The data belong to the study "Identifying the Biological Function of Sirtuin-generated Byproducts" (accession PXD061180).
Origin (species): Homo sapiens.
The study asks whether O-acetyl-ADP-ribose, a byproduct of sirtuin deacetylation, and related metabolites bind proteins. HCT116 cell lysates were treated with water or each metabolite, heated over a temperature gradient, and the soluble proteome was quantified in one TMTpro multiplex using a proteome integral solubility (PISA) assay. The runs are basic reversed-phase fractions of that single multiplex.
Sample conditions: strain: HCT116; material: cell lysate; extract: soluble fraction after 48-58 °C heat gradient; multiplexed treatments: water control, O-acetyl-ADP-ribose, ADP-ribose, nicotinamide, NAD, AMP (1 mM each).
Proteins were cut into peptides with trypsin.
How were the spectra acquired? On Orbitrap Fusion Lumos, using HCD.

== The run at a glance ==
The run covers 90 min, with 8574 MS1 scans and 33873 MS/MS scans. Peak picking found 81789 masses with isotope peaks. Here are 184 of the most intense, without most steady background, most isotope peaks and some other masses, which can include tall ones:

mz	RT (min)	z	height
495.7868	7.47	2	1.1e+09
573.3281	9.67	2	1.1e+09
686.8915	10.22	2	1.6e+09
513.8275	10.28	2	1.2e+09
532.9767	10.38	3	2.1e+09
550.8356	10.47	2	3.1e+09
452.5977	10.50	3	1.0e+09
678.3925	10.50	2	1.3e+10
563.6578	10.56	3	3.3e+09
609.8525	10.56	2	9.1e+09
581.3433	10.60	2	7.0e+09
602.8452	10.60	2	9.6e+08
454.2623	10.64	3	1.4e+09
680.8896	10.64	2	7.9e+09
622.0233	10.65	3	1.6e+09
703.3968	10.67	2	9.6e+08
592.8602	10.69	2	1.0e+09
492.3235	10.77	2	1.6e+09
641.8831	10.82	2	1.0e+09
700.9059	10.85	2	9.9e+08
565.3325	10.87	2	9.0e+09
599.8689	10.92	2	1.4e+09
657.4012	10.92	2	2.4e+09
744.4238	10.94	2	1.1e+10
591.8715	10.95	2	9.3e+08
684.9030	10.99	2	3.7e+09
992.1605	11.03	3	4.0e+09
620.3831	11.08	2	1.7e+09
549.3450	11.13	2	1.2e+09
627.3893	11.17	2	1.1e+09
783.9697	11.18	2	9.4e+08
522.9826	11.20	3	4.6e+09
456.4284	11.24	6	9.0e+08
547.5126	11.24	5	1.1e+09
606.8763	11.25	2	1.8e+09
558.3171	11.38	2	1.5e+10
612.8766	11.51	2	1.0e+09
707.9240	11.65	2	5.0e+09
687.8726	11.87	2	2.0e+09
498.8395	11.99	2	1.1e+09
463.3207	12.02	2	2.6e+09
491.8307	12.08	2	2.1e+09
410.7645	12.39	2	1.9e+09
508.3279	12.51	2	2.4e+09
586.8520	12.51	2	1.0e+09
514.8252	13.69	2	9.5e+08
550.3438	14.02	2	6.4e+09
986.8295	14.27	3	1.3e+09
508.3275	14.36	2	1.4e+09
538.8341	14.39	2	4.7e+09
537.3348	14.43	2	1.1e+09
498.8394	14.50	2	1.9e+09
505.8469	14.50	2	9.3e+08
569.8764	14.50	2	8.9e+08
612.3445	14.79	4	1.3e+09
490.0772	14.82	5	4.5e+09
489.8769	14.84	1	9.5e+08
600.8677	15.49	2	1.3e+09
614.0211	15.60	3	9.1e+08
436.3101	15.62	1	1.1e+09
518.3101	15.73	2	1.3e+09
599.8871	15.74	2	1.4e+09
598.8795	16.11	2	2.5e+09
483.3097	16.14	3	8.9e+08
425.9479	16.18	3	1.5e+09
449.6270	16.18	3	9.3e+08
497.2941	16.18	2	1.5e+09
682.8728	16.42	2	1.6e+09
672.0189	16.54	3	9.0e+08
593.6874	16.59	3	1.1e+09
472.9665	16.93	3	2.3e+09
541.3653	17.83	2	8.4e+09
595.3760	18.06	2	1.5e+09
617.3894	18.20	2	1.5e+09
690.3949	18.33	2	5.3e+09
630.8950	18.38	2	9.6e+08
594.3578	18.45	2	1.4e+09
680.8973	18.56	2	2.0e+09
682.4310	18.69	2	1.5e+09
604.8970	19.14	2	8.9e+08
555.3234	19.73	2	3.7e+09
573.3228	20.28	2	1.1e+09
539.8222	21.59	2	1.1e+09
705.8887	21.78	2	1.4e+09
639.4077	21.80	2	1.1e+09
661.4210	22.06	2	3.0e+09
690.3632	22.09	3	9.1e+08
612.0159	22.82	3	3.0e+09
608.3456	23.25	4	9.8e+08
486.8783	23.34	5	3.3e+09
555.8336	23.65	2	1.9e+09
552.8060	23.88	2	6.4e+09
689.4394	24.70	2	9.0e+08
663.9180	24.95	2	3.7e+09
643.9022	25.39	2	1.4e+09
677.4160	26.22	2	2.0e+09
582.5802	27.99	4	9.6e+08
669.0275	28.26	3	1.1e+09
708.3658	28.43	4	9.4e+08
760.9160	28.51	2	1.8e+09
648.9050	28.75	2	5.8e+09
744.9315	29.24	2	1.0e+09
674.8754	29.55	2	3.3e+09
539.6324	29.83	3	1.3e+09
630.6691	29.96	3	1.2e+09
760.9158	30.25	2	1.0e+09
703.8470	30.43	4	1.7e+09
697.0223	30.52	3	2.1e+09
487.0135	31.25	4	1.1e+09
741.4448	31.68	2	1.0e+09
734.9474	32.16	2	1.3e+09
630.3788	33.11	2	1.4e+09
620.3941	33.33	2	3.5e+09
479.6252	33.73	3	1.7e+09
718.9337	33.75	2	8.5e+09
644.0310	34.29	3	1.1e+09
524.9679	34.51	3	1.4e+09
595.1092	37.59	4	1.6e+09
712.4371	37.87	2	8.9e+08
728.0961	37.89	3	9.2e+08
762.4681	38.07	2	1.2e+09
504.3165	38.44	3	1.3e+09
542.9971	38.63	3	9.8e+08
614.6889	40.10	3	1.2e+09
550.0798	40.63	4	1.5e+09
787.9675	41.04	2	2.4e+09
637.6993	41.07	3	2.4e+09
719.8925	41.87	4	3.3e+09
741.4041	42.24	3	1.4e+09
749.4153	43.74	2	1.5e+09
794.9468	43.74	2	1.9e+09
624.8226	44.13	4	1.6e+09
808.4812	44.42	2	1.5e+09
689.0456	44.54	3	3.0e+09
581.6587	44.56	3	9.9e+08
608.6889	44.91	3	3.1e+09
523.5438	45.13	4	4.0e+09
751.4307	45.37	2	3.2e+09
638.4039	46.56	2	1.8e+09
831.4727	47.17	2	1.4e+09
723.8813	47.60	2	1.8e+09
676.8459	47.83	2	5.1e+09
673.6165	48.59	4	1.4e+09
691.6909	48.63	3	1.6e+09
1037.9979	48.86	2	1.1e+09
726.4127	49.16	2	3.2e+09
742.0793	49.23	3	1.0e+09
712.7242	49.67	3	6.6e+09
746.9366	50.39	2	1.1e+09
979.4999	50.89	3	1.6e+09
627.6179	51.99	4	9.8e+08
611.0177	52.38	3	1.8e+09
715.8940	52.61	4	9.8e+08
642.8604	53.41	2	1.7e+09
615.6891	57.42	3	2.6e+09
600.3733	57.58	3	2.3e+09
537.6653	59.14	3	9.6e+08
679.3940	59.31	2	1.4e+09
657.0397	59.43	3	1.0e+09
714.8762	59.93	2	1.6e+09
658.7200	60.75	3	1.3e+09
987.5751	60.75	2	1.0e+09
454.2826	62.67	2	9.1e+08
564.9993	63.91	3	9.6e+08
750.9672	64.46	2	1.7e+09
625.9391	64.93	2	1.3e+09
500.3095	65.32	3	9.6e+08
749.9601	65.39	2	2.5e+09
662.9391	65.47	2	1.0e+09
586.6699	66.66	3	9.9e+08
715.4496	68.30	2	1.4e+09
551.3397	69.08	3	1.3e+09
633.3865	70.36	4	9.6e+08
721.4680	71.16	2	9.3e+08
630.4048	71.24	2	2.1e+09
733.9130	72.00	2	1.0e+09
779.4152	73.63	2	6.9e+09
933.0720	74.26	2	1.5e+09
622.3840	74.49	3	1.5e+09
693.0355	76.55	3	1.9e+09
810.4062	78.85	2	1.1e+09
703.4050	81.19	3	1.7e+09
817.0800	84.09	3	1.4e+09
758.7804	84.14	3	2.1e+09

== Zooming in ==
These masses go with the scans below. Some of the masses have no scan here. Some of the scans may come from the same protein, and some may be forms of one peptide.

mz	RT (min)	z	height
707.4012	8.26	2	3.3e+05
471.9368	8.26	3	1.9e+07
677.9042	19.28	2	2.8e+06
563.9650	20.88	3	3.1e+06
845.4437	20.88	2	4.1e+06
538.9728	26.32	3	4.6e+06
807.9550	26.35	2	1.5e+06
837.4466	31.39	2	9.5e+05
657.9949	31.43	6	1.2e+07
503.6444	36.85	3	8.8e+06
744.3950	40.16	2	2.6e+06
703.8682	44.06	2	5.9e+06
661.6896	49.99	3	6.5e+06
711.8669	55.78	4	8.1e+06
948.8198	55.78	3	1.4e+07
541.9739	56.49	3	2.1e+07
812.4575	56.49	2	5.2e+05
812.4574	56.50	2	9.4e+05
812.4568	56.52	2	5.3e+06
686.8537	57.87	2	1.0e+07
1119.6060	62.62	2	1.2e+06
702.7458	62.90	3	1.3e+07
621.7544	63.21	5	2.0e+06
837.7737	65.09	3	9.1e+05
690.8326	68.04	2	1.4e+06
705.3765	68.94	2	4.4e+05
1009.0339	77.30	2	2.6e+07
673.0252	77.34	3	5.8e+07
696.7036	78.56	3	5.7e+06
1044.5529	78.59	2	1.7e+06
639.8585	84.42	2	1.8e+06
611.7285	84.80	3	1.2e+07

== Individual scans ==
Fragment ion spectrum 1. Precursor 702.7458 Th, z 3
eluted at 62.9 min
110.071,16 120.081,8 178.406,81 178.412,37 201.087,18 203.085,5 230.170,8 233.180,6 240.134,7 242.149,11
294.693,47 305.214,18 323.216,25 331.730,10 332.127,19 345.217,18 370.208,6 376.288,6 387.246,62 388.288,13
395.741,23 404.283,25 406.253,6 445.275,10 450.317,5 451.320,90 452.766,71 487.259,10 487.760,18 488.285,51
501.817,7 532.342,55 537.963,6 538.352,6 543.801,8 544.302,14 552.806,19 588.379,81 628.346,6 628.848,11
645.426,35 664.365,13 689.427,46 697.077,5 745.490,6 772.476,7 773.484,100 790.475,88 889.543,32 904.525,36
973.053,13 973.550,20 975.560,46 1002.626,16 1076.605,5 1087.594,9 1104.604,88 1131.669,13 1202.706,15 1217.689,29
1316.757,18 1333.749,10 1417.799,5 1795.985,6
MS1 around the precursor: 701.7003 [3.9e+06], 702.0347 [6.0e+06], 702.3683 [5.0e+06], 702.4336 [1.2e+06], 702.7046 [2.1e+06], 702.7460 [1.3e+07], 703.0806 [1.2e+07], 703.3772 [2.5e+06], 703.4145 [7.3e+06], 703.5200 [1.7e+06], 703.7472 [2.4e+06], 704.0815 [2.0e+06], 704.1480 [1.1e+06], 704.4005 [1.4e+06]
Assignment: (+304.21)-VQLQMAELVTTHK(+304.21)
How sure: 99%
Peak identities: 110.071 [imm. H], 201.087 [internal AE], 203.085 [internal MA], 242.149 [internal QL], 294.693 [y2(2+)], 305.214 [intact tag], 332.127 [internal MAE], 345.217 [y3(2+)], 370.208 [internal QLQ], 376.288 [a1], 395.741 [y4(2+)], 404.283 [b1], 445.275 [y5(2+)], 451.320 [y1], 501.817 [y6(2+)], 532.342 [b2], 588.379 [y2], 645.426 [b3], 689.427 [y3], 697.077 [precursor-NH3(3+)], 745.490 [a4], 773.484 [b4], 790.475 [y4], 889.543 [y5], 904.525 [b5], 975.560 [b6], 1002.626 [y6], 1076.605 [a7], 1104.604 [b7], 1131.669 [y7], 1202.706 [y8], 1217.689 [b8], 1316.757 [b9], 1333.749 [y9], 1417.799 [b10]

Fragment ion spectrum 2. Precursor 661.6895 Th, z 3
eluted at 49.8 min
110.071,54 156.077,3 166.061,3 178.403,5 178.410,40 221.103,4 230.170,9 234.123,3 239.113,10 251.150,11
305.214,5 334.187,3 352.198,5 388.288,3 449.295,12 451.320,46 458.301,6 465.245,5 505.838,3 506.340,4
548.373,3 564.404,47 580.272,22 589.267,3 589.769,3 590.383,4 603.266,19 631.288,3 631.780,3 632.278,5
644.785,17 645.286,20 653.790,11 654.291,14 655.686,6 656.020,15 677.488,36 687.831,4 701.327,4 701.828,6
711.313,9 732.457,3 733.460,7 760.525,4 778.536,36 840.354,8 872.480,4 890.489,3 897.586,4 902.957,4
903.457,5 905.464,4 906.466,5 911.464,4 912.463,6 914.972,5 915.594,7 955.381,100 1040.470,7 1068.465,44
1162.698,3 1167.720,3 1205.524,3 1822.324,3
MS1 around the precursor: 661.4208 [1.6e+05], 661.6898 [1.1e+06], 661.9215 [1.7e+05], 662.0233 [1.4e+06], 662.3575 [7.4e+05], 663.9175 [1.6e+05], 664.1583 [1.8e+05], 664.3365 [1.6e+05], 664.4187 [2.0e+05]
Assignment: (+304.21)-C(+57.02)DMEDIHTLLK(+304.21)
How sure: 99%
Peak identities: 110.071 [imm. H], 221.103 [internal HT-H2O], 239.113 [internal HT], 251.150 [internal IH], 305.214 [intact tag], 334.187 [internal IHT-H2O], 352.198 [internal IHT], 449.295 [y5-H2O(2+)], 451.320 [y1], 458.301 [y5(2+)], 465.245 [b1], 505.838 [y6-H2O(2+)], 506.340 [y6-H2O(2+) iso1], 564.404 [y2], 580.272 [b2], 603.266 [b7(2+)], 644.785 [b8-H2O(2+)], 645.286 [b8-H2O(2+) iso1], 653.790 [b8(2+)], 654.291 [b8(2+) iso1], 655.686 [precursor-H2O(3+)], 656.020 [precursor-NH3(3+)], 677.488 [y3], 701.327 [b9-H2O(2+)], 701.828 [b9-H2O(2+) iso1], 711.313 [b3], 760.525 [y4-H2O], 778.536 [y4], 840.354 [b4], 897.586 [y5-H2O], 915.594 [y5], 955.381 [b5], 1040.470 [a6], 1068.465 [b6], 1205.524 [b7]

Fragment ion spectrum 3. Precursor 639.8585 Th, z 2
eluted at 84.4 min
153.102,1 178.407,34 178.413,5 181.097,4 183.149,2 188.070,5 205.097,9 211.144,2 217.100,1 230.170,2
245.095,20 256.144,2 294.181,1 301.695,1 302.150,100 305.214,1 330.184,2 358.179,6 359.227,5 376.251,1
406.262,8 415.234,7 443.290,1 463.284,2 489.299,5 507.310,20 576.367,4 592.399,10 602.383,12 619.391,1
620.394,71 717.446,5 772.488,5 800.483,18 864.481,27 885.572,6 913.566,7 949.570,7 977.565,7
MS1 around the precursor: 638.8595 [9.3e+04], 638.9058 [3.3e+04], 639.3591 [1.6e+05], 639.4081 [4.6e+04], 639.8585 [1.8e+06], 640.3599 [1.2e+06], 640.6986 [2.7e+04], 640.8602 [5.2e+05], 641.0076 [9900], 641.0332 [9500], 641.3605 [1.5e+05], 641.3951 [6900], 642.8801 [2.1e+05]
Assignment: (+304.21)-TTLPM(+15.99)LPW
How sure: 99%
Peak identities: 183.149 [internal LP-CO], 205.097 [y1], 211.144 [internal LP], 217.100 [internal PM(+15.99)-CO], 245.095 [internal PM(+15.99)], 302.150 [y2], 305.214 [intact tag], 358.179 [internal LPM(+15.99)], 406.262 [b1], 415.234 [y3], 489.299 [b2-H2O], 507.310 [b2], 592.399 [a3], 602.383 [b3-H2O], 620.394 [b3], 717.446 [b4], 800.483 [b5-CH4SO], 864.481 [b5], 913.566 [b6-CH4SO], 949.570 [a6], 977.565 [b6]

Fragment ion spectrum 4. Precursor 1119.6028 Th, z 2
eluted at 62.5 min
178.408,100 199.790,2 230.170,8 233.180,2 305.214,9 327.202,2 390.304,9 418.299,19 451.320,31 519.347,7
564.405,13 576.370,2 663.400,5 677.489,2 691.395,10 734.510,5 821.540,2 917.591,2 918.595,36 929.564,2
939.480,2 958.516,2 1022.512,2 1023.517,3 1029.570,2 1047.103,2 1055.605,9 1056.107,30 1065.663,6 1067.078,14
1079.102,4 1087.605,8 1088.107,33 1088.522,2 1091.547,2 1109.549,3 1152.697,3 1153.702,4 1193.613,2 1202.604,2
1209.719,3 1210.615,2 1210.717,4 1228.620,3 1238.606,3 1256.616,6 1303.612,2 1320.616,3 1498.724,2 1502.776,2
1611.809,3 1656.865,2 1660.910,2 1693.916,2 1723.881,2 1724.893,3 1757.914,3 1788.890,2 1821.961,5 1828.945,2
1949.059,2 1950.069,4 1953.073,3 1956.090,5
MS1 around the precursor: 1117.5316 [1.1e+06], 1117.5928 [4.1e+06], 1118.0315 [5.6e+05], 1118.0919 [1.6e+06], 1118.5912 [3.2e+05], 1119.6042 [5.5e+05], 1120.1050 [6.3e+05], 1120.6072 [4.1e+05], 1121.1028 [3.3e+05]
Assignment: (+304.21)-ITGDM(+15.99)TM(+15.99)SFPSGIIK(+304.21)
How sure: 99%
Peak identities: 305.214 [intact tag], 390.304 [a1], 418.299 [b1], 451.320 [y1], 519.347 [b2], 564.405 [y2], 576.370 [b3], 663.400 [a4], 677.489 [y3], 691.395 [b4], 734.510 [y4], 821.540 [y5], 918.595 [y6], 939.480 [b6], 1022.512 [b7-CH4SO], 1023.517 [b7-CH4SO iso1], 1065.663 [y7], 1087.605 [precursor-CH4SO(2+)], 1109.549 [b8-CH4SO], 1152.697 [y8], 1153.702 [y8 iso1], 1256.616 [b9-CH4SO], 1320.616 [b9], 1723.881 [b14-CH4SO], 1724.893 [b14-CH4SO iso1]

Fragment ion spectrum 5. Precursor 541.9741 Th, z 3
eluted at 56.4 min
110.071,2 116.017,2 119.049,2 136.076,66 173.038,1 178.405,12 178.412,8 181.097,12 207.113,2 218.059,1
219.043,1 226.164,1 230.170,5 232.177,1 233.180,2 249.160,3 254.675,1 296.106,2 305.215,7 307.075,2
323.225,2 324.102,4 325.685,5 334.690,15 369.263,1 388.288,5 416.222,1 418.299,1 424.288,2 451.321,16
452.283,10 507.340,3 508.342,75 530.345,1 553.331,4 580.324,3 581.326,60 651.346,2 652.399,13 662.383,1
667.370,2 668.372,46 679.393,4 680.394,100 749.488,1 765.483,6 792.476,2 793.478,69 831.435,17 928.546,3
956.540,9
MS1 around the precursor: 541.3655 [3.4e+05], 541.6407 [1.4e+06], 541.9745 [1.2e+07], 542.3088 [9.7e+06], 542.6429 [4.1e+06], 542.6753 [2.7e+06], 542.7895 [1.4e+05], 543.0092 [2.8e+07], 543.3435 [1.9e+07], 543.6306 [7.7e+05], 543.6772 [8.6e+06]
Assignment: (+304.21)-FEVLYC(+57.02)GK(+304.21)
How sure: 99%
Peak identities: 136.076 [imm. Y], 218.059 [internal C(+57.02)G], 226.164 [y1(2+)], 254.675 [y2(2+)], 296.106 [internal YC(+57.02)-CO], 305.215 [intact tag], 324.102 [internal YC(+57.02)], 334.690 [y3(2+)], 416.222 [y4(2+)], 424.288 [a1], 451.321 [y1], 452.283 [b1], 508.342 [y2], 553.331 [a2], 581.326 [b2], 651.346 [y3-NH3], 652.399 [a3], 662.383 [b3-H2O], 668.372 [y3], 680.394 [b3], 765.483 [a4], 793.478 [b4], 831.435 [y4], 928.546 [a5], 956.540 [b5]

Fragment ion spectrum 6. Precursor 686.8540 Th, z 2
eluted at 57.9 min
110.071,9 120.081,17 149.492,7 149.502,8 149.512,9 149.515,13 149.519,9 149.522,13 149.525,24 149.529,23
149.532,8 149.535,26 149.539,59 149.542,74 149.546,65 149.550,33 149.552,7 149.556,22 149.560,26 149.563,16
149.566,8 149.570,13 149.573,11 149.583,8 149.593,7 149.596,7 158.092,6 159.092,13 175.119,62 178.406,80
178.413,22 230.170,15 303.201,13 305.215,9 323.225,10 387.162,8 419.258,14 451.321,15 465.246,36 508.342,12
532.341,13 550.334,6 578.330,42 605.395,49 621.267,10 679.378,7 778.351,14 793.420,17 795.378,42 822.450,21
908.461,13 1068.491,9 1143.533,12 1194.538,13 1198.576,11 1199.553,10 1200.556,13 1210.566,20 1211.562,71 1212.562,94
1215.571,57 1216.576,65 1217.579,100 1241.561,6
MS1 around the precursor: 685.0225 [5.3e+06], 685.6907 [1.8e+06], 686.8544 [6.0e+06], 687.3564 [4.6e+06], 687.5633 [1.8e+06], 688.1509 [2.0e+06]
Assignment: (+304.21)-C(+57.02)LPFFNDR
How sure: 95%
Peak identities: 120.081 [imm. F], 158.092 [y1-NH3], 175.119 [y1], 305.215 [intact tag], 387.162 [y3-NH3], 465.246 [b1], 550.334 [a2], 578.330 [b2], 778.351 [y6-NH3], 795.378 [y6], 822.450 [b4], 908.461 [y7]

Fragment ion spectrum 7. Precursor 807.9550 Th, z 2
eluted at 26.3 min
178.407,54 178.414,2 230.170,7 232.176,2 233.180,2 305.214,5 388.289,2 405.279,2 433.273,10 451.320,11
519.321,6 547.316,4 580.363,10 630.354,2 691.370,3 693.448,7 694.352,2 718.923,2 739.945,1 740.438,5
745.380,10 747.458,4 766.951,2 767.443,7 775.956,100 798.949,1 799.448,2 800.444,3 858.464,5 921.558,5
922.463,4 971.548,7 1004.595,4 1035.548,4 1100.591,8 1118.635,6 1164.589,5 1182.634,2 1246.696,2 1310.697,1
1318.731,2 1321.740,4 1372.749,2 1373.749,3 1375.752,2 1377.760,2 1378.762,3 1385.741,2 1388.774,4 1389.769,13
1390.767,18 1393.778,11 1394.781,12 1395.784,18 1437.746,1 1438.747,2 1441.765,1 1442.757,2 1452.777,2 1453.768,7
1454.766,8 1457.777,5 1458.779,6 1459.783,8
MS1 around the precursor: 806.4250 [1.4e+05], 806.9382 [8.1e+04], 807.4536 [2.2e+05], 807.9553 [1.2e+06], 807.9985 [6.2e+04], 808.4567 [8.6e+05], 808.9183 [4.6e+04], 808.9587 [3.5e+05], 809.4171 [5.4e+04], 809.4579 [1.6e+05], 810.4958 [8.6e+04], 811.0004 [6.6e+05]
Assignment: (+304.21)-QNM(+15.99)DLLEK(+304.21)
How sure: 99%
Peak identities: 305.214 [intact tag], 405.279 [a1], 433.273 [b1], 451.320 [y1], 519.321 [a2], 547.316 [b2], 580.363 [y2], 630.354 [b3-CH4SO], 693.448 [y3], 694.352 [b3], 745.380 [b4-CH4SO], 775.956 [precursor-CH4SO(2+)], 798.949 [precursor-H2O(2+)], 799.448 [precursor-NH3(2+)], 858.464 [b5-CH4SO], 921.558 [y5], 922.463 [b5], 971.548 [b6-CH4SO], 1004.595 [y6-CH4SO], 1035.548 [b6], 1100.591 [b7-CH4SO], 1118.635 [y7-CH4SO], 1164.589 [b7], 1182.634 [y7]

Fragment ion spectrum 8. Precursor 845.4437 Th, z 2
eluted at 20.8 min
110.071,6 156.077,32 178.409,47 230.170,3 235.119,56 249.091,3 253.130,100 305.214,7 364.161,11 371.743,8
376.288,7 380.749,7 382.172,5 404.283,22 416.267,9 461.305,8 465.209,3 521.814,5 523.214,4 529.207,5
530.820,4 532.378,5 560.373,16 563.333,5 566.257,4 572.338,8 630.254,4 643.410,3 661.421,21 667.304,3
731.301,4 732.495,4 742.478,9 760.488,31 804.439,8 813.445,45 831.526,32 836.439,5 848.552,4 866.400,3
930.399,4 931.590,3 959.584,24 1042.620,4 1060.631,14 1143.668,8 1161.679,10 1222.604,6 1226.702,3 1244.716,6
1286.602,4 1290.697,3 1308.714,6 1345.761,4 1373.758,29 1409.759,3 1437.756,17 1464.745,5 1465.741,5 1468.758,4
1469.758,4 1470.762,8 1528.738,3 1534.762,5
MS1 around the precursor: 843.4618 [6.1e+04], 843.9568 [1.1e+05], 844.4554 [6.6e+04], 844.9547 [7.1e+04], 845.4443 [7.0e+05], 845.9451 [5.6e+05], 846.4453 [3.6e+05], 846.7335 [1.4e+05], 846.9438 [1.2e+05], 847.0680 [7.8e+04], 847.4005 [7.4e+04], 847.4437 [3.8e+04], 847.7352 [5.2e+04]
Assignment: (+304.21)-VGVTVAQTTM(+15.99)EPH
How sure: 99%
Peak identities: 110.071 [imm. H], 156.077 [y1], 235.119 [y2-H2O], 249.091 [internal TM(+15.99)], 253.130 [y2], 305.214 [intact tag], 364.161 [y3-H2O], 376.288 [a1], 382.172 [y3], 404.283 [b1], 461.305 [b2], 465.209 [y4-CH4SO], 529.207 [y4], 532.378 [a3], 560.373 [b3], 566.257 [y5-CH4SO], 630.254 [y5], 643.410 [b4-H2O], 661.421 [b4], 667.304 [y6-CH4SO], 731.301 [y6], 732.495 [a5], 742.478 [b5-H2O], 760.488 [b5], 813.445 [precursor-CH4SO(2+)], 831.526 [b6], 836.439 [precursor-H2O(2+)], 866.400 [y8-CH4SO], 930.399 [y8], 931.590 [a7], 959.584 [b7], 1042.620 [b8-H2O], 1060.631 [b8], 1143.668 [b9-H2O], 1161.679 [b9], 1222.604 [y12-CH4SO], 1244.716 [b10-CH4SO], 1286.602 [y12], 1290.697 [b10-H2O], 1308.714 [b10], 1373.758 [b11-CH4SO], 1409.759 [a11], 1437.756 [b11]

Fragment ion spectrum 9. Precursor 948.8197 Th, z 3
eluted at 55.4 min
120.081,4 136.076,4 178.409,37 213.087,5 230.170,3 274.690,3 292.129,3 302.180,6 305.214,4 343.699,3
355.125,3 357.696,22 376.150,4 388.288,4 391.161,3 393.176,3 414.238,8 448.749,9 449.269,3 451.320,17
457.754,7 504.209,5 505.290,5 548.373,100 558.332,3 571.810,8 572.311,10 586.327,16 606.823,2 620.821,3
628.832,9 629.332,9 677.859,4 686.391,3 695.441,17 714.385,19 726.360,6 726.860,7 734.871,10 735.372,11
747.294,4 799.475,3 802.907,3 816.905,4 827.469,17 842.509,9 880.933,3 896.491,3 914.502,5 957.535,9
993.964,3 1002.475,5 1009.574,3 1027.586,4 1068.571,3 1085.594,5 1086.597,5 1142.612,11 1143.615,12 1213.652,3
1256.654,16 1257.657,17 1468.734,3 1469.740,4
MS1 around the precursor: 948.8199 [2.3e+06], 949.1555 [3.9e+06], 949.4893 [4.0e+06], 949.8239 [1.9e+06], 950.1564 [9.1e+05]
Assignment: (+304.21)-GSHQISLDNPDYQQDFFPK(+304.21)
How sure: 99%
Peak identities: 120.081 [imm. F], 136.076 [imm. Y], 213.087 [internal PD], 274.690 [y2(2+)], 292.129 [internal YQ], 305.214 [intact tag], 357.696 [b4(2+)], 376.150 [internal PDY], 391.161 [internal QDF], 414.238 [b5(2+)], 448.749 [b6-H2O(2+)], 449.269 [b2], 451.320 [y1], 457.754 [b6(2+)], 504.209 [internal PDYQ], 505.290 [b7-H2O(2+)], 548.373 [y2], 558.332 [a3], 571.810 [b8(2+)], 572.311 [b8(2+) iso1], 586.327 [b3], 628.832 [b9(2+)], 629.332 [b9(2+) iso1], 686.391 [a4], 695.441 [y3], 714.385 [b4], 726.360 [b11-NH3(2+)], 726.860 [b11-NH3(2+) iso1], 734.871 [b11(2+)], 735.372 [b11(2+) iso1], 747.294 [internal PDYQQD], 799.475 [a5], 827.469 [b5], 842.509 [y4], 896.491 [b6-H2O], 914.502 [b6], 957.535 [y5], 1009.574 [b7-H2O], 1027.586 [b7], 1068.571 [y6-NH3], 1085.594 [y6], 1086.597 [y6 iso1], 1142.612 [b8], 1143.615 [b8 iso1], 1213.652 [y7], 1256.654 [b9], 1257.657 [b9 iso1], 1468.734 [b11], 1469.740 [b11 iso1]

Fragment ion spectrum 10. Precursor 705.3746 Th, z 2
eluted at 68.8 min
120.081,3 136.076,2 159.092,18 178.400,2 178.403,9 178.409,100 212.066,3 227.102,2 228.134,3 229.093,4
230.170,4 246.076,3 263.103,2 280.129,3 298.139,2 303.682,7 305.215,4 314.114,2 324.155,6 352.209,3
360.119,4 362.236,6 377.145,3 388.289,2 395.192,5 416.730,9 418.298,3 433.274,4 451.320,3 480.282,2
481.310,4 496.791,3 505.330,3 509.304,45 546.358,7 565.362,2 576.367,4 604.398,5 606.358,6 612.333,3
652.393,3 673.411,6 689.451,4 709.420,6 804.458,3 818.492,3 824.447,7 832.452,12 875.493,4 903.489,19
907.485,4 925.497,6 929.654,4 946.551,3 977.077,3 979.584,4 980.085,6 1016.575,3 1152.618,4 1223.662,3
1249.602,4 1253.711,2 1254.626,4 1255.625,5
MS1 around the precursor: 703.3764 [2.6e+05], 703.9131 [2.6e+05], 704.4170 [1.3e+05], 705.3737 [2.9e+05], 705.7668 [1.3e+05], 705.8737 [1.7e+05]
Assignment: (+304.21)-GFPPEAINNF
How sure: 99%
Peak identities: 120.081 [imm. F], 263.103 [y2-NH3], 280.129 [y2], 298.139 [internal PEA], 305.215 [intact tag], 324.155 [internal PPE], 362.236 [b1], 377.145 [y3-NH3], 395.192 [internal PPEA], 481.310 [a2], 509.304 [b2], 606.358 [b3], 804.458 [a5], 832.452 [b5], 875.493 [a6], 903.489 [b6], 1016.575 [b7]

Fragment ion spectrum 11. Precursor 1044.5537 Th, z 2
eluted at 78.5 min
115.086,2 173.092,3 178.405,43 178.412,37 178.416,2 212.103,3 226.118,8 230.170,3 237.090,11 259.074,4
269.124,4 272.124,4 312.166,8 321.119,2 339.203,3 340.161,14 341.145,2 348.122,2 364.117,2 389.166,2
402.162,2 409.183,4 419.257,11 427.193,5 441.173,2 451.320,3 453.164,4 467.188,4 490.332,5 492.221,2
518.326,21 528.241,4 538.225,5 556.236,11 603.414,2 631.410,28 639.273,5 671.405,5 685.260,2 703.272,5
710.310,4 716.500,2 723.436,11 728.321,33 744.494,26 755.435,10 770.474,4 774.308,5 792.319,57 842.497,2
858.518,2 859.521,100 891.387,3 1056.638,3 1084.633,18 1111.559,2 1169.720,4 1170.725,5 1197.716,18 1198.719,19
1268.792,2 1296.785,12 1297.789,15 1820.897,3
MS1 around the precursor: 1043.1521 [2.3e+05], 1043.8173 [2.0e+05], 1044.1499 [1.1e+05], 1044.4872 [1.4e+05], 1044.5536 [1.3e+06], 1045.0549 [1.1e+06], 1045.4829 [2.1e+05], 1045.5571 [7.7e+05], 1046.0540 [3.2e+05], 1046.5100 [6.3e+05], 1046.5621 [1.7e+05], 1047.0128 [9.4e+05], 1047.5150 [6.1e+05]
Assignment: (+304.21)-NVLLDPQLVPGGGASEM(+15.99)A
How sure: 99%
Peak identities: 173.092 [y2-CH4SO], 212.103 [internal PGG], 226.118 [internal PQ], 237.090 [y2], 269.124 [internal PGGG], 339.203 [internal PQL], 340.161 [internal PGGGA], 341.145 [internal DPQ], 348.122 [y3-H2O], 364.117 [internal SEM(+15.99)], 389.166 [y4-CH4SO], 419.257 [b1], 427.193 [internal PGGGAS], 453.164 [y4], 490.332 [a2], 518.326 [b2], 603.414 [a3], 631.410 [b3], 716.500 [a4], 728.321 [y9-CH4SO], 744.494 [b4], 774.308 [y9-H2O], 792.319 [y9], 842.497 [b5-NH3], 859.521 [b5], 891.387 [y10], 1056.638 [a7], 1084.633 [b7], 1169.720 [a8], 1170.725 [a8 iso1], 1197.716 [b8], 1198.719 [b8 iso1], 1268.792 [a9], 1296.785 [b9], 1297.789 [b9 iso1]

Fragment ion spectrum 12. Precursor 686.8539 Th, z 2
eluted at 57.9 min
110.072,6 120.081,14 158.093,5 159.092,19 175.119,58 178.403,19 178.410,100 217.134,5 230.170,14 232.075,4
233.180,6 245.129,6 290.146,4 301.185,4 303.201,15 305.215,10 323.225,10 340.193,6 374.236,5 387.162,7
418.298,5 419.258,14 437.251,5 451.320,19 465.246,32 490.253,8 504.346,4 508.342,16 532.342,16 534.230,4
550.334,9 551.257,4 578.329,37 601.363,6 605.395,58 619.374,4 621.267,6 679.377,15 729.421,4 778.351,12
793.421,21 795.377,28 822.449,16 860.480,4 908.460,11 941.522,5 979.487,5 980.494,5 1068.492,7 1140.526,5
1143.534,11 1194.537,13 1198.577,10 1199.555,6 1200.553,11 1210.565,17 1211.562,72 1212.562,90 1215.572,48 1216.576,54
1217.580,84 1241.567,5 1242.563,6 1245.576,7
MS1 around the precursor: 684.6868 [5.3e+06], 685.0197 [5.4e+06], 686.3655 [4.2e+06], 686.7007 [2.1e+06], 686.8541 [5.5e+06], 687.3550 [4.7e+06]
The same precursor as scan 6 and at about the same time. Shared peaks include that scan's b1, b2, b4, y1, y6 and y7.
Assignment: (+304.21)-C(+57.02)LPFFNDR
How sure: 98%
Peak identities: 120.081 [imm. F], 158.093 [y1-NH3], 175.119 [y1], 290.146 [y2], 305.215 [intact tag], 387.162 [y3-NH3], 437.251 [a1], 465.246 [b1], 534.230 [y4-NH3], 550.334 [a2], 551.257 [y4], 578.329 [b2], 621.267 [internal PFFND], 778.351 [y6-NH3], 795.377 [y6], 822.449 [b4], 908.460 [y7]

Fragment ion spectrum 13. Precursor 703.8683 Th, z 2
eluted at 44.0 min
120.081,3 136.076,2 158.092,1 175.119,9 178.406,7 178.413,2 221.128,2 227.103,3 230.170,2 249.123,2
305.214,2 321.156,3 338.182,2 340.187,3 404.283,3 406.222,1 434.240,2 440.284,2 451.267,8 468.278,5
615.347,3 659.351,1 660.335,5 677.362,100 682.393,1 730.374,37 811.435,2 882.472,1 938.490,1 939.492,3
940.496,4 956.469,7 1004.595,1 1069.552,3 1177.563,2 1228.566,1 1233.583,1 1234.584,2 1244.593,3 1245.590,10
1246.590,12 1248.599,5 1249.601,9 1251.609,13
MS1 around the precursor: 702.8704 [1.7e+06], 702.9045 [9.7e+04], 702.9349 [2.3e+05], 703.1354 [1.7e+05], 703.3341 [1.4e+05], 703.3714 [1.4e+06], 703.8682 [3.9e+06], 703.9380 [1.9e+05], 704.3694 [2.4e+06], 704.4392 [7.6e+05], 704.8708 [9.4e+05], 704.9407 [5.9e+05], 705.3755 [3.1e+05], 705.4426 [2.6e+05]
Assignment: (+304.21)-YFDPELYR
How sure: 99%
Peak identities: 120.081 [imm. F], 136.076 [imm. Y], 158.092 [y1-NH3], 175.119 [y1], 227.103 [internal PE], 305.214 [intact tag], 321.156 [y2-NH3], 338.182 [y2], 340.187 [internal PEL], 434.240 [y3-NH3], 440.284 [a1], 451.267 [y3], 468.278 [b1], 615.347 [b2], 659.351 [y5-H2O], 660.335 [y5-NH3], 677.362 [y5], 730.374 [b3], 956.469 [b5], 1069.552 [b6]

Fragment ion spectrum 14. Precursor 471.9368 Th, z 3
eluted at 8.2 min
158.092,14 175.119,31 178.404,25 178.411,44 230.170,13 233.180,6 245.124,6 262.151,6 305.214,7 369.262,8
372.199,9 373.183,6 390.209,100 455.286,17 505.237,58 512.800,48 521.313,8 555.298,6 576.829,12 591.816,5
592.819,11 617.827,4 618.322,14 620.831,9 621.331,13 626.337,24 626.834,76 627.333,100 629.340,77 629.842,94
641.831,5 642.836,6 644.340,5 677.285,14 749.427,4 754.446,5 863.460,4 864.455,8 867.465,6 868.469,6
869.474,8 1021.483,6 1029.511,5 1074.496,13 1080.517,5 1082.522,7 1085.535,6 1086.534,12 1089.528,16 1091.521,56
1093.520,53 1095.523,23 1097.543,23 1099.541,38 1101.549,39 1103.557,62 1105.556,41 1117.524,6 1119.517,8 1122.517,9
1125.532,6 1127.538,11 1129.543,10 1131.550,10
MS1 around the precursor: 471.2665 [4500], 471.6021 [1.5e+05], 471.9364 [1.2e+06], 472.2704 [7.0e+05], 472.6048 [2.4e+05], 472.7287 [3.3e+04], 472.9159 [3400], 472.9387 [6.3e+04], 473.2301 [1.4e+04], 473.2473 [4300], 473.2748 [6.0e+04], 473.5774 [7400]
Assignment: (+304.21)-K(+304.21)GDDQSR
How sure: 99%
Peak identities: 158.092 [y1-NH3], 175.119 [y1], 245.124 [y2-NH3], 262.151 [y2], 305.214 [intact tag], 369.262 [b1(2+)], 372.199 [y3-H2O], 373.183 [y3-NH3], 390.209 [y3], 455.286 [b3(2+)], 505.237 [y4], 512.800 [b4(2+)], 576.829 [b5(2+)], 677.285 [y6]

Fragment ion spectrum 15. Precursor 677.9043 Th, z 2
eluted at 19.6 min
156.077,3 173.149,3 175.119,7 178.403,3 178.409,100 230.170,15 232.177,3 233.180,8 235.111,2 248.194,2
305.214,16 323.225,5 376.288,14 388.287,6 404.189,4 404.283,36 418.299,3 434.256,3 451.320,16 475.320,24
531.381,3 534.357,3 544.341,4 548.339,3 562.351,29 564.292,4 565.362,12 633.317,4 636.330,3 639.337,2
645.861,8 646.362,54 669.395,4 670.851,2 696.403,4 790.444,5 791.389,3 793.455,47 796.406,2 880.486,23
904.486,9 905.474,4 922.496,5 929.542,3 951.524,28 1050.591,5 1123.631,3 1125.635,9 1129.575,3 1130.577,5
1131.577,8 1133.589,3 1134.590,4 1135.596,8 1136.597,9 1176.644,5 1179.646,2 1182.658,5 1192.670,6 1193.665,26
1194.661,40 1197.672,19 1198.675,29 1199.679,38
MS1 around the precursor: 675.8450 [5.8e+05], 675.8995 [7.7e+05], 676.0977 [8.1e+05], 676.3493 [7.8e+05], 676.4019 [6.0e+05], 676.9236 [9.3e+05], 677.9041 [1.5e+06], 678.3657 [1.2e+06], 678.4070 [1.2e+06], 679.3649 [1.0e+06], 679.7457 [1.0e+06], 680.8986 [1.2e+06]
Assignment: (+304.21)-VASPMNK(+304.21)
How sure: 99%
Peak identities: 305.214 [intact tag], 376.288 [a1], 404.283 [b1], 451.320 [y1], 475.320 [b2], 534.357 [a3], 544.341 [b3-H2O], 548.339 [y2-NH3], 562.351 [b3], 565.362 [y2], 669.395 [precursor-NH3(2+)], 696.403 [y3], 790.444 [b5], 793.455 [y4], 880.486 [y5], 904.486 [b6], 951.524 [y6]

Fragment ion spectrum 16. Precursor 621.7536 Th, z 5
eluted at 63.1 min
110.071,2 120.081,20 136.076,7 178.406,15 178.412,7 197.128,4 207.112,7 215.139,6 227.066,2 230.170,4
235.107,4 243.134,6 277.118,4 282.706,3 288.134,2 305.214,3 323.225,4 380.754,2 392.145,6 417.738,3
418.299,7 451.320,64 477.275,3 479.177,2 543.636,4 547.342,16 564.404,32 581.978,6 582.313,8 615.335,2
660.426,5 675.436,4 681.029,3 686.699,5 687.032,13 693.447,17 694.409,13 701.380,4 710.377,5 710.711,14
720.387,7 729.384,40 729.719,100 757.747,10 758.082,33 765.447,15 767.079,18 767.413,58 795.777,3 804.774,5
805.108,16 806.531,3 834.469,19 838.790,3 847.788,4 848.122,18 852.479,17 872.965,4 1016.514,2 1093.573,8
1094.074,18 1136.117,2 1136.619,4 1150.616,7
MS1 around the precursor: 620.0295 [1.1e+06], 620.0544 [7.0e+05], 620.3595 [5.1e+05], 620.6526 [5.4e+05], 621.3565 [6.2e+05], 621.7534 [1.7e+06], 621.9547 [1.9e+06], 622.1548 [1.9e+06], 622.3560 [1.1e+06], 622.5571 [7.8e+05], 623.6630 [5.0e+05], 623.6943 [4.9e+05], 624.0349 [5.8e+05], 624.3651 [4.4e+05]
Assignment: (+304.21)-IVSRPEELREDDVGTGAGLLEIK(+304.21)
How sure: 99%
Peak identities: 282.706 [y2(2+)], 305.214 [intact tag], 380.754 [b4(2+)], 418.299 [b1], 451.320 [y1], 543.636 [b11(3+)], 564.404 [y2], 581.978 [b12(3+)], 582.313 [b12(3+) iso1], 675.436 [y3-H2O], 686.699 [b16(3+)], 693.447 [y3], 710.377 [b17(3+)], 729.384 [b18(3+)], 729.719 [b18(3+) iso1], 767.079 [b19(3+)], 804.774 [b20(3+)], 806.531 [y4], 847.788 [b21(3+)], 1093.573 [b18(2+)], 1094.074 [b18(2+) iso1]

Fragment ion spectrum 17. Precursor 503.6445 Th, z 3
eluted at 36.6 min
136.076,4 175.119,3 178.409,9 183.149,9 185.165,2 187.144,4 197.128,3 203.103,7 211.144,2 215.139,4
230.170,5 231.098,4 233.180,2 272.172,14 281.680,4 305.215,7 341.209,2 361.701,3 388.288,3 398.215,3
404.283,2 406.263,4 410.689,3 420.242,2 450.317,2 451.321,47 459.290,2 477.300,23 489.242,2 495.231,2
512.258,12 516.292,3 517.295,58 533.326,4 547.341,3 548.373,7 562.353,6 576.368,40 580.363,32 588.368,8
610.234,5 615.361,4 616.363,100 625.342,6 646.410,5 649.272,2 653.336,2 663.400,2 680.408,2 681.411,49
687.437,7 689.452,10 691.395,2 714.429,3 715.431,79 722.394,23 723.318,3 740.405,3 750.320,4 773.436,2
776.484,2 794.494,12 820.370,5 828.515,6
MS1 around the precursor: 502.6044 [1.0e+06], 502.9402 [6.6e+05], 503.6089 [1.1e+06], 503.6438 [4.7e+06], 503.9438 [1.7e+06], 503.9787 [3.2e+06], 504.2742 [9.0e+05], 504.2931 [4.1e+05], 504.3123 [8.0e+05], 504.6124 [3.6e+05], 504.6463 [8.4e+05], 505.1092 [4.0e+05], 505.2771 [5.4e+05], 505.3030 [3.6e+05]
Assignment: (+304.21)-PDVVITEK(+304.21)
How sure: 99%
Peak identities: 187.144 [internal IT-CO], 197.128 [internal IT-H2O], 203.103 [internal TE-CO], 215.139 [internal IT], 231.098 [internal TE], 281.680 [y2-H2O(2+)], 305.215 [intact tag], 341.209 [y3(2+)], 451.321 [y1], 517.295 [b2], 562.353 [y2-H2O], 580.363 [y2], 588.368 [a3], 616.363 [b3], 663.400 [y3-H2O], 681.411 [y3], 687.437 [a4], 715.431 [b4], 776.484 [y4-H2O], 794.494 [y4], 828.515 [b5]

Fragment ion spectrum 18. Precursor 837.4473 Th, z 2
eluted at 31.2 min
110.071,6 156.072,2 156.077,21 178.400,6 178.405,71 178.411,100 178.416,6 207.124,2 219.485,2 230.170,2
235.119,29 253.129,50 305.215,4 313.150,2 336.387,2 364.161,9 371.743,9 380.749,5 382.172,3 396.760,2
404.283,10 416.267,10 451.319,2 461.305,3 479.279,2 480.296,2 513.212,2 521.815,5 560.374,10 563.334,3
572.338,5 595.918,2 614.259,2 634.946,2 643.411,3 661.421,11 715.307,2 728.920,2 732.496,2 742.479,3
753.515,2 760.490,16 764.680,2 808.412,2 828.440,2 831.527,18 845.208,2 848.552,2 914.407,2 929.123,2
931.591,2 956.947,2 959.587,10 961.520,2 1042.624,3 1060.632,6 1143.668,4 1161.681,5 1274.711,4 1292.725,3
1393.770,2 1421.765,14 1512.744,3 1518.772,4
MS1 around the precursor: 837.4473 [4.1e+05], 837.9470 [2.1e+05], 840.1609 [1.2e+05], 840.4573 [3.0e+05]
Against scan 8, this peptide measures about 15.99 Da lighter. Recurring here: that scan's b5, b6, b7, b8, b9, y1, y2 and y3. Shifted by that mass: that scan's b10 to 1292.725, b11 to 1421.765, y4 to 513.212, y5 to 614.259, y6 to 715.307.
Assignment: (+304.21)-VGVTVAQTTMEPH
How sure: 99%
Peak identities: 110.071 [imm. H], 156.077 [y1], 235.119 [y2-H2O], 253.129 [y2], 305.215 [intact tag], 364.161 [y3-H2O], 382.172 [y3], 404.283 [b1], 461.305 [b2], 513.212 [y4], 560.374 [b3], 614.259 [y5], 643.411 [b4-H2O], 661.421 [b4], 715.307 [y6], 732.496 [a5], 742.479 [b5-H2O], 760.490 [b5], 828.440 [precursor-H2O(2+)], 831.527 [b6], 914.407 [y8], 931.591 [a7], 959.587 [b7], 1042.624 [b8-H2O], 1060.632 [b8], 1143.668 [b9-H2O], 1161.681 [b9], 1274.711 [b10-H2O], 1292.725 [b10], 1393.770 [a11], 1421.765 [b11]

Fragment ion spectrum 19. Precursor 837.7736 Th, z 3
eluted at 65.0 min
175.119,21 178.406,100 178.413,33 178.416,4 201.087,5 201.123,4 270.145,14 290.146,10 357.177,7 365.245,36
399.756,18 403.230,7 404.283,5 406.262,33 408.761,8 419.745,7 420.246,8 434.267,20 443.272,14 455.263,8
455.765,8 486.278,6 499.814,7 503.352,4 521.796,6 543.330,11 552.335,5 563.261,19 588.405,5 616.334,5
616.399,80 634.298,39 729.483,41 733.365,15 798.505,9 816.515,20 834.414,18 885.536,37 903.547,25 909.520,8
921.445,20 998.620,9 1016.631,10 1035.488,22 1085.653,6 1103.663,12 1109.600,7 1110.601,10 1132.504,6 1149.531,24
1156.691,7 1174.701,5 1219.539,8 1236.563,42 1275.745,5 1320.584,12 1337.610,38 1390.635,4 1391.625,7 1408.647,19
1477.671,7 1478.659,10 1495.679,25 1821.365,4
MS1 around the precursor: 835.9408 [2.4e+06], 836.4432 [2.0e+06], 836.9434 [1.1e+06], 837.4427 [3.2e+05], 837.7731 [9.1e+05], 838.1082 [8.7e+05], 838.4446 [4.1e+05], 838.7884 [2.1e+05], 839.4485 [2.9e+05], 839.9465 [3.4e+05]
Assignment: (+304.21)-TPLLSSLSATSNNSTVAC(+57.02)IDR
How sure: 99%
Peak identities: 175.119 [y1], 201.123 [internal LS], 290.146 [y2], 403.230 [y3], 406.262 [b1], 563.261 [y4], 588.405 [a3], 616.399 [b3], 634.298 [y5], 729.483 [b4], 733.365 [y6], 798.505 [b5-H2O], 816.515 [b5], 834.414 [y7], 885.536 [b6-H2O], 903.547 [b6], 921.445 [y8], 998.620 [b7-H2O], 1016.631 [b7], 1035.488 [y9], 1085.653 [b8-H2O], 1103.663 [b8], 1132.504 [y10-NH3], 1149.531 [y10], 1156.691 [b9-H2O], 1174.701 [b9], 1219.539 [y11-NH3], 1236.563 [y11], 1275.745 [b10], 1320.584 [y12-NH3], 1337.610 [y12], 1390.635 [y13-H2O], 1391.625 [y13-NH3], 1408.647 [y13], 1477.671 [y14-H2O], 1478.659 [y14-NH3], 1495.679 [y14]

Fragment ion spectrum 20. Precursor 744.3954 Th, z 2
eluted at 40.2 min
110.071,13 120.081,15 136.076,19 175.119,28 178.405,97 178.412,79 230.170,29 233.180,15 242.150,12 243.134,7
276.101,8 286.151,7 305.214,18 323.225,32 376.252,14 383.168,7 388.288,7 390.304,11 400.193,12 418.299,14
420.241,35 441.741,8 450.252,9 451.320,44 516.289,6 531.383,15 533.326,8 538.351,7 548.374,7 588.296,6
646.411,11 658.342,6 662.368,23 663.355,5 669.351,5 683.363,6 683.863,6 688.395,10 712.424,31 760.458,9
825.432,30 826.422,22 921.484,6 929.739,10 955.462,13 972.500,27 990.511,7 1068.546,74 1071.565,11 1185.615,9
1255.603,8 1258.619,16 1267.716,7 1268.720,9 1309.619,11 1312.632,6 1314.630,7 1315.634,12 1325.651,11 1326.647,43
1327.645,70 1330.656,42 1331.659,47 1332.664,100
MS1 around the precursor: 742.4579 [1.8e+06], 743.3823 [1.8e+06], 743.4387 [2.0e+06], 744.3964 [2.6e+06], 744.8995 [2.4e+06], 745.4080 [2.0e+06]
Assignment: (+304.21)-DIEYFVNQR
How sure: 99%
Peak identities: 120.081 [imm. F], 136.076 [imm. Y], 175.119 [y1], 286.151 [y2-NH3], 305.214 [intact tag], 400.193 [y3-NH3], 420.241 [b1], 516.289 [y4], 533.326 [b2], 662.368 [b3], 663.355 [y5], 825.432 [b4], 826.422 [y6], 955.462 [y7], 972.500 [b5], 1068.546 [y8], 1071.565 [b6], 1185.615 [b7]

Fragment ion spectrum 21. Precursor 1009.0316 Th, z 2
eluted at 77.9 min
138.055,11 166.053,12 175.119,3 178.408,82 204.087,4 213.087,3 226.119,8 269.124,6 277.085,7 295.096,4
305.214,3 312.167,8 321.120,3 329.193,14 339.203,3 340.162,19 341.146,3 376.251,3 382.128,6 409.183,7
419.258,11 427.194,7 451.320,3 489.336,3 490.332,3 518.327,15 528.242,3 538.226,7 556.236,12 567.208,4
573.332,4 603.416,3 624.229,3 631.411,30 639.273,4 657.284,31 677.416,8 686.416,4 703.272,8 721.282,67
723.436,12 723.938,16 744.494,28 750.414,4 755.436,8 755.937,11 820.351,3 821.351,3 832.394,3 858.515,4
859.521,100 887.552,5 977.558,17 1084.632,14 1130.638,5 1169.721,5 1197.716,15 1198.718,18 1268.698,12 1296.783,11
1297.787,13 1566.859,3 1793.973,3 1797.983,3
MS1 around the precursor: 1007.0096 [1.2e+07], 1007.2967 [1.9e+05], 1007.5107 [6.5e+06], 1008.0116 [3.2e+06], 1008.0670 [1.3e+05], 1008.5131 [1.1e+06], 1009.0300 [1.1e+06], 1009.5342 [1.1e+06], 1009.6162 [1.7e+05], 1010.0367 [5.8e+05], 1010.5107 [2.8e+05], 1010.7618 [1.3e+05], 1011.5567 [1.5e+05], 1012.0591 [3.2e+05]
Against scan 11, this peptide measures about 71.04 Da lighter. Shared peaks include scan 11's b1, b2, b3, b4, b5, b7, b8 and b9. Moved by the same mass: that scan's y4 to 382.128 (y3 here), y9 to 721.282 (y8 here), y10 to 820.351 (y9 here).
Assignment: (+304.21)-NVLLDPQLVPGGGASEM(+15.99)
How sure: 99%
Peak identities: 166.053 [y1], 213.087 [internal DP], 226.119 [internal PQ], 269.124 [internal PGGG], 277.085 [y2-H2O], 295.096 [y2], 305.214 [intact tag], 339.203 [internal PQL], 340.162 [internal PGGGA], 341.146 [internal DPQ], 382.128 [y3], 419.258 [b1], 427.194 [internal PGGGAS], 490.332 [a2], 518.327 [b2], 567.208 [y6], 603.416 [a3], 624.229 [y7], 631.411 [b3], 657.284 [y8-CH4SO], 703.272 [y8-H2O], 721.282 [y8], 744.494 [b4], 820.351 [y9], 859.521 [b5], 1084.632 [b7], 1169.721 [a8], 1197.716 [b8], 1198.718 [b8 iso1], 1296.783 [b9], 1297.787 [b9 iso1]

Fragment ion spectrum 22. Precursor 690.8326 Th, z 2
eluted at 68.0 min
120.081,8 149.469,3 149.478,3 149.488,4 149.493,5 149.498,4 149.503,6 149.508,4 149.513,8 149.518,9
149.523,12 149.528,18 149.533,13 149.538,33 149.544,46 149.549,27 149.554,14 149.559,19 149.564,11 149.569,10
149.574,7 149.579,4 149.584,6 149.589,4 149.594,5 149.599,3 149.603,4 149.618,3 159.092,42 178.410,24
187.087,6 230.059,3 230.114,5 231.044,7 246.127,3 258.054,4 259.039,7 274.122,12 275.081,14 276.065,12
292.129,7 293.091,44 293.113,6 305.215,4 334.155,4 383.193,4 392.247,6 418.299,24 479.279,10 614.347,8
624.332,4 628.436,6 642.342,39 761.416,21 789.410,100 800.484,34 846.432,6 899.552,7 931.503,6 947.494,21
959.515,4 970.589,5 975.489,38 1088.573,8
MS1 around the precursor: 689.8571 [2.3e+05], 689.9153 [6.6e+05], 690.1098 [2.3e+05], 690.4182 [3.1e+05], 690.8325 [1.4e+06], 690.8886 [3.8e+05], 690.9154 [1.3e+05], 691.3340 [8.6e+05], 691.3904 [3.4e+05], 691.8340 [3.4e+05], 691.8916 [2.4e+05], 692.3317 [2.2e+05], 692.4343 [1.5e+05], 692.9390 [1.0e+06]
Assignment: (+304.21)-SSYFWLC(+57.02)N
How sure: 98%
Peak identities: 120.081 [imm. F], 159.092 [imm. W], 275.081 [y2-H2O], 276.065 [y2-NH3], 293.091 [y2], 305.215 [intact tag], 392.247 [b1], 479.279 [b2], 614.347 [a3], 624.332 [b3-H2O], 642.342 [b3], 761.416 [a4], 789.410 [b4], 947.494 [a5], 975.489 [b5], 1088.573 [b6]

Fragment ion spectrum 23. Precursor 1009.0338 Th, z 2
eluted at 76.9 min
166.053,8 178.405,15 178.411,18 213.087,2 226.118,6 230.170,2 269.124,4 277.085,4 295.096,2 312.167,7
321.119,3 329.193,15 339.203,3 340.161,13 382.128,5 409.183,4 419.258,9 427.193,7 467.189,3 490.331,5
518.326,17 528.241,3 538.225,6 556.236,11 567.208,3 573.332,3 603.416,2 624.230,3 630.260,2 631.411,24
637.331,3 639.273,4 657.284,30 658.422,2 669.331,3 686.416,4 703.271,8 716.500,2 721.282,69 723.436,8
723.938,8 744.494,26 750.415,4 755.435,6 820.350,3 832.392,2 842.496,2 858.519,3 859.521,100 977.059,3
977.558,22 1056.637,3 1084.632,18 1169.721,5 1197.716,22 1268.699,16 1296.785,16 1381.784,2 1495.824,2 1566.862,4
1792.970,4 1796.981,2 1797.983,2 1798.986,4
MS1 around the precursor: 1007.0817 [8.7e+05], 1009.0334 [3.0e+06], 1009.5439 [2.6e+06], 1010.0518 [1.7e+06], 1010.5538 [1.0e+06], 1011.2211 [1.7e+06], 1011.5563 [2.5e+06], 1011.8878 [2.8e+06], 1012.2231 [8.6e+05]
Same precursor as scan 21. The peaks in common include that scan's b9, y1, y2, y3, y6, y7, y8 and y9.
Assignment: (+304.21)-NVLLDPQLVPGGGASEM(+15.99)
How sure: 99%
Peak identities: 166.053 [y1], 213.087 [internal DP], 226.118 [internal PQ], 269.124 [internal PGGG], 277.085 [y2-H2O], 295.096 [y2], 339.203 [internal PQL], 340.161 [internal PGGGA], 382.128 [y3], 419.258 [b1], 427.193 [internal PGGGAS], 490.331 [a2], 518.326 [b2], 567.208 [y6], 603.416 [a3], 624.230 [y7], 631.411 [b3], 657.284 [y8-CH4SO], 703.271 [y8-H2O], 716.500 [a4], 721.282 [y8], 744.494 [b4], 820.350 [y9], 842.496 [b5-NH3], 859.521 [b5], 1056.637 [a7], 1084.632 [b7], 1169.721 [a8], 1197.716 [b8], 1296.785 [b9]

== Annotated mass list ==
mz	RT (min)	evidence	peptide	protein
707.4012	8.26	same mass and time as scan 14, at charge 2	(+304.21)-K(+304.21)GDDQSR	CCT3
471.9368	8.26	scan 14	(+304.21)-K(+304.21)GDDQSR	CCT3
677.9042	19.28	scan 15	(+304.21)-VASPMNK(+304.21)	TBC1D4
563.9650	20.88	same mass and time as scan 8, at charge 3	(+304.21)-VGVTVAQTTM(+15.99)EPH	QARS1
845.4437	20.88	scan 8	(+304.21)-VGVTVAQTTM(+15.99)EPH	QARS1
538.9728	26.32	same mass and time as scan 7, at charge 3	(+304.21)-QNM(+15.99)DLLEK(+304.21)	TBC1D4
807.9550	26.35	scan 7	(+304.21)-QNM(+15.99)DLLEK(+304.21)	TBC1D4
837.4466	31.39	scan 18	(+304.21)-VGVTVAQTTMEPH	QARS1
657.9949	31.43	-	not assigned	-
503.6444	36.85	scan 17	(+304.21)-PDVVITEK(+304.21)	CCT3
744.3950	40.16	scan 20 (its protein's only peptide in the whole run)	(+304.21)-DIEYFVNQR	PSTPIP2 (rests on one peptide)
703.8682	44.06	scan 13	(+304.21)-YFDPELYR	LAMC1
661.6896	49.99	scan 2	(+304.21)-C(+57.02)DMEDIHTLLK(+304.21)	TBC1D4
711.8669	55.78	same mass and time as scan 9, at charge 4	(+304.21)-GSHQISLDNPDYQQDFFPK(+304.21)	EGFR
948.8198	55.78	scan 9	(+304.21)-GSHQISLDNPDYQQDFFPK(+304.21)	EGFR
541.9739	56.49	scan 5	(+304.21)-FEVLYC(+57.02)GK(+304.21)	TBC1D4
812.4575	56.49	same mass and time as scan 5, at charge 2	(+304.21)-FEVLYC(+57.02)GK(+304.21)	TBC1D4
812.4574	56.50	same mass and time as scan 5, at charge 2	(+304.21)-FEVLYC(+57.02)GK(+304.21)	TBC1D4
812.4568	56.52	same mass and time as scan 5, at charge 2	(+304.21)-FEVLYC(+57.02)GK(+304.21)	TBC1D4
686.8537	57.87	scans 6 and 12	(+304.21)-C(+57.02)LPFFNDR	LAMC1
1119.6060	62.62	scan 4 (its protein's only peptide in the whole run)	(+304.21)-ITGDM(+15.99)TM(+15.99)SFPSGIIK(+304.21)	FCHO2 (rests on one peptide)
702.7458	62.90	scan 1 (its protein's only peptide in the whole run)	(+304.21)-VQLQMAELVTTHK(+304.21)	RABEP2 (rests on one peptide)
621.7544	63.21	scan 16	(+304.21)-IVSRPEELREDDVGTGAGLLEIK(+304.21)	CCT3
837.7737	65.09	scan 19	(+304.21)-TPLLSSLSATSNNSTVAC(+57.02)IDR	EGFR
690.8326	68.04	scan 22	(+304.21)-SSYFWLC(+57.02)N	QARS1
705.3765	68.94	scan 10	(+304.21)-GFPPEAINNF	QARS1
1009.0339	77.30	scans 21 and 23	(+304.21)-NVLLDPQLVPGGGASEM(+15.99)	CCT3
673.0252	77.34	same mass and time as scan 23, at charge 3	(+304.21)-NVLLDPQLVPGGGASEM(+15.99)	CCT3
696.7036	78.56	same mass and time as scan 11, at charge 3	(+304.21)-NVLLDPQLVPGGGASEM(+15.99)A	CCT3
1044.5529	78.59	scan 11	(+304.21)-NVLLDPQLVPGGGASEM(+15.99)A	CCT3
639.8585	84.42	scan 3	(+304.21)-TTLPM(+15.99)LPW	TBC1D4
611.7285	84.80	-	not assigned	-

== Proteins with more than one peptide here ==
- Scans 2, 3, 5, 7 and 15: 5 peptides of TBC1 domain family member 4 (TBC1D4, O60343). These scans cover residues 50-57, 202-209, 780-786, 906-916 and 1212-1219 of its 1298 residues.
- Scans 6, 12 and 13: 2 peptides of Laminin subunit gamma-1 (LAMC1, P11047). These scans cover residues 319-326 and 352-359 of its 1609 residues.
- Scans 8, 10, 18 and 22: 3 peptides of Glutamine--tRNA ligase (QARS1, P47897). These scans cover residues 465-472, 526-535 and 539-551 of its 775 residues.
- Scans 9 and 19: 2 peptides of Epidermal growth factor receptor (EGFR, P00533). These scans cover residues 1032-1052 and 1161-1179 of its 1210 residues.
- Scans 11, 14, 16, 17, 21 and 23: 5 peptides of T-complex protein 1 subunit gamma (CCT3, P49368). These scans cover residues 287-294, 331-353, 400-417 and 529-535 of its 545 residues.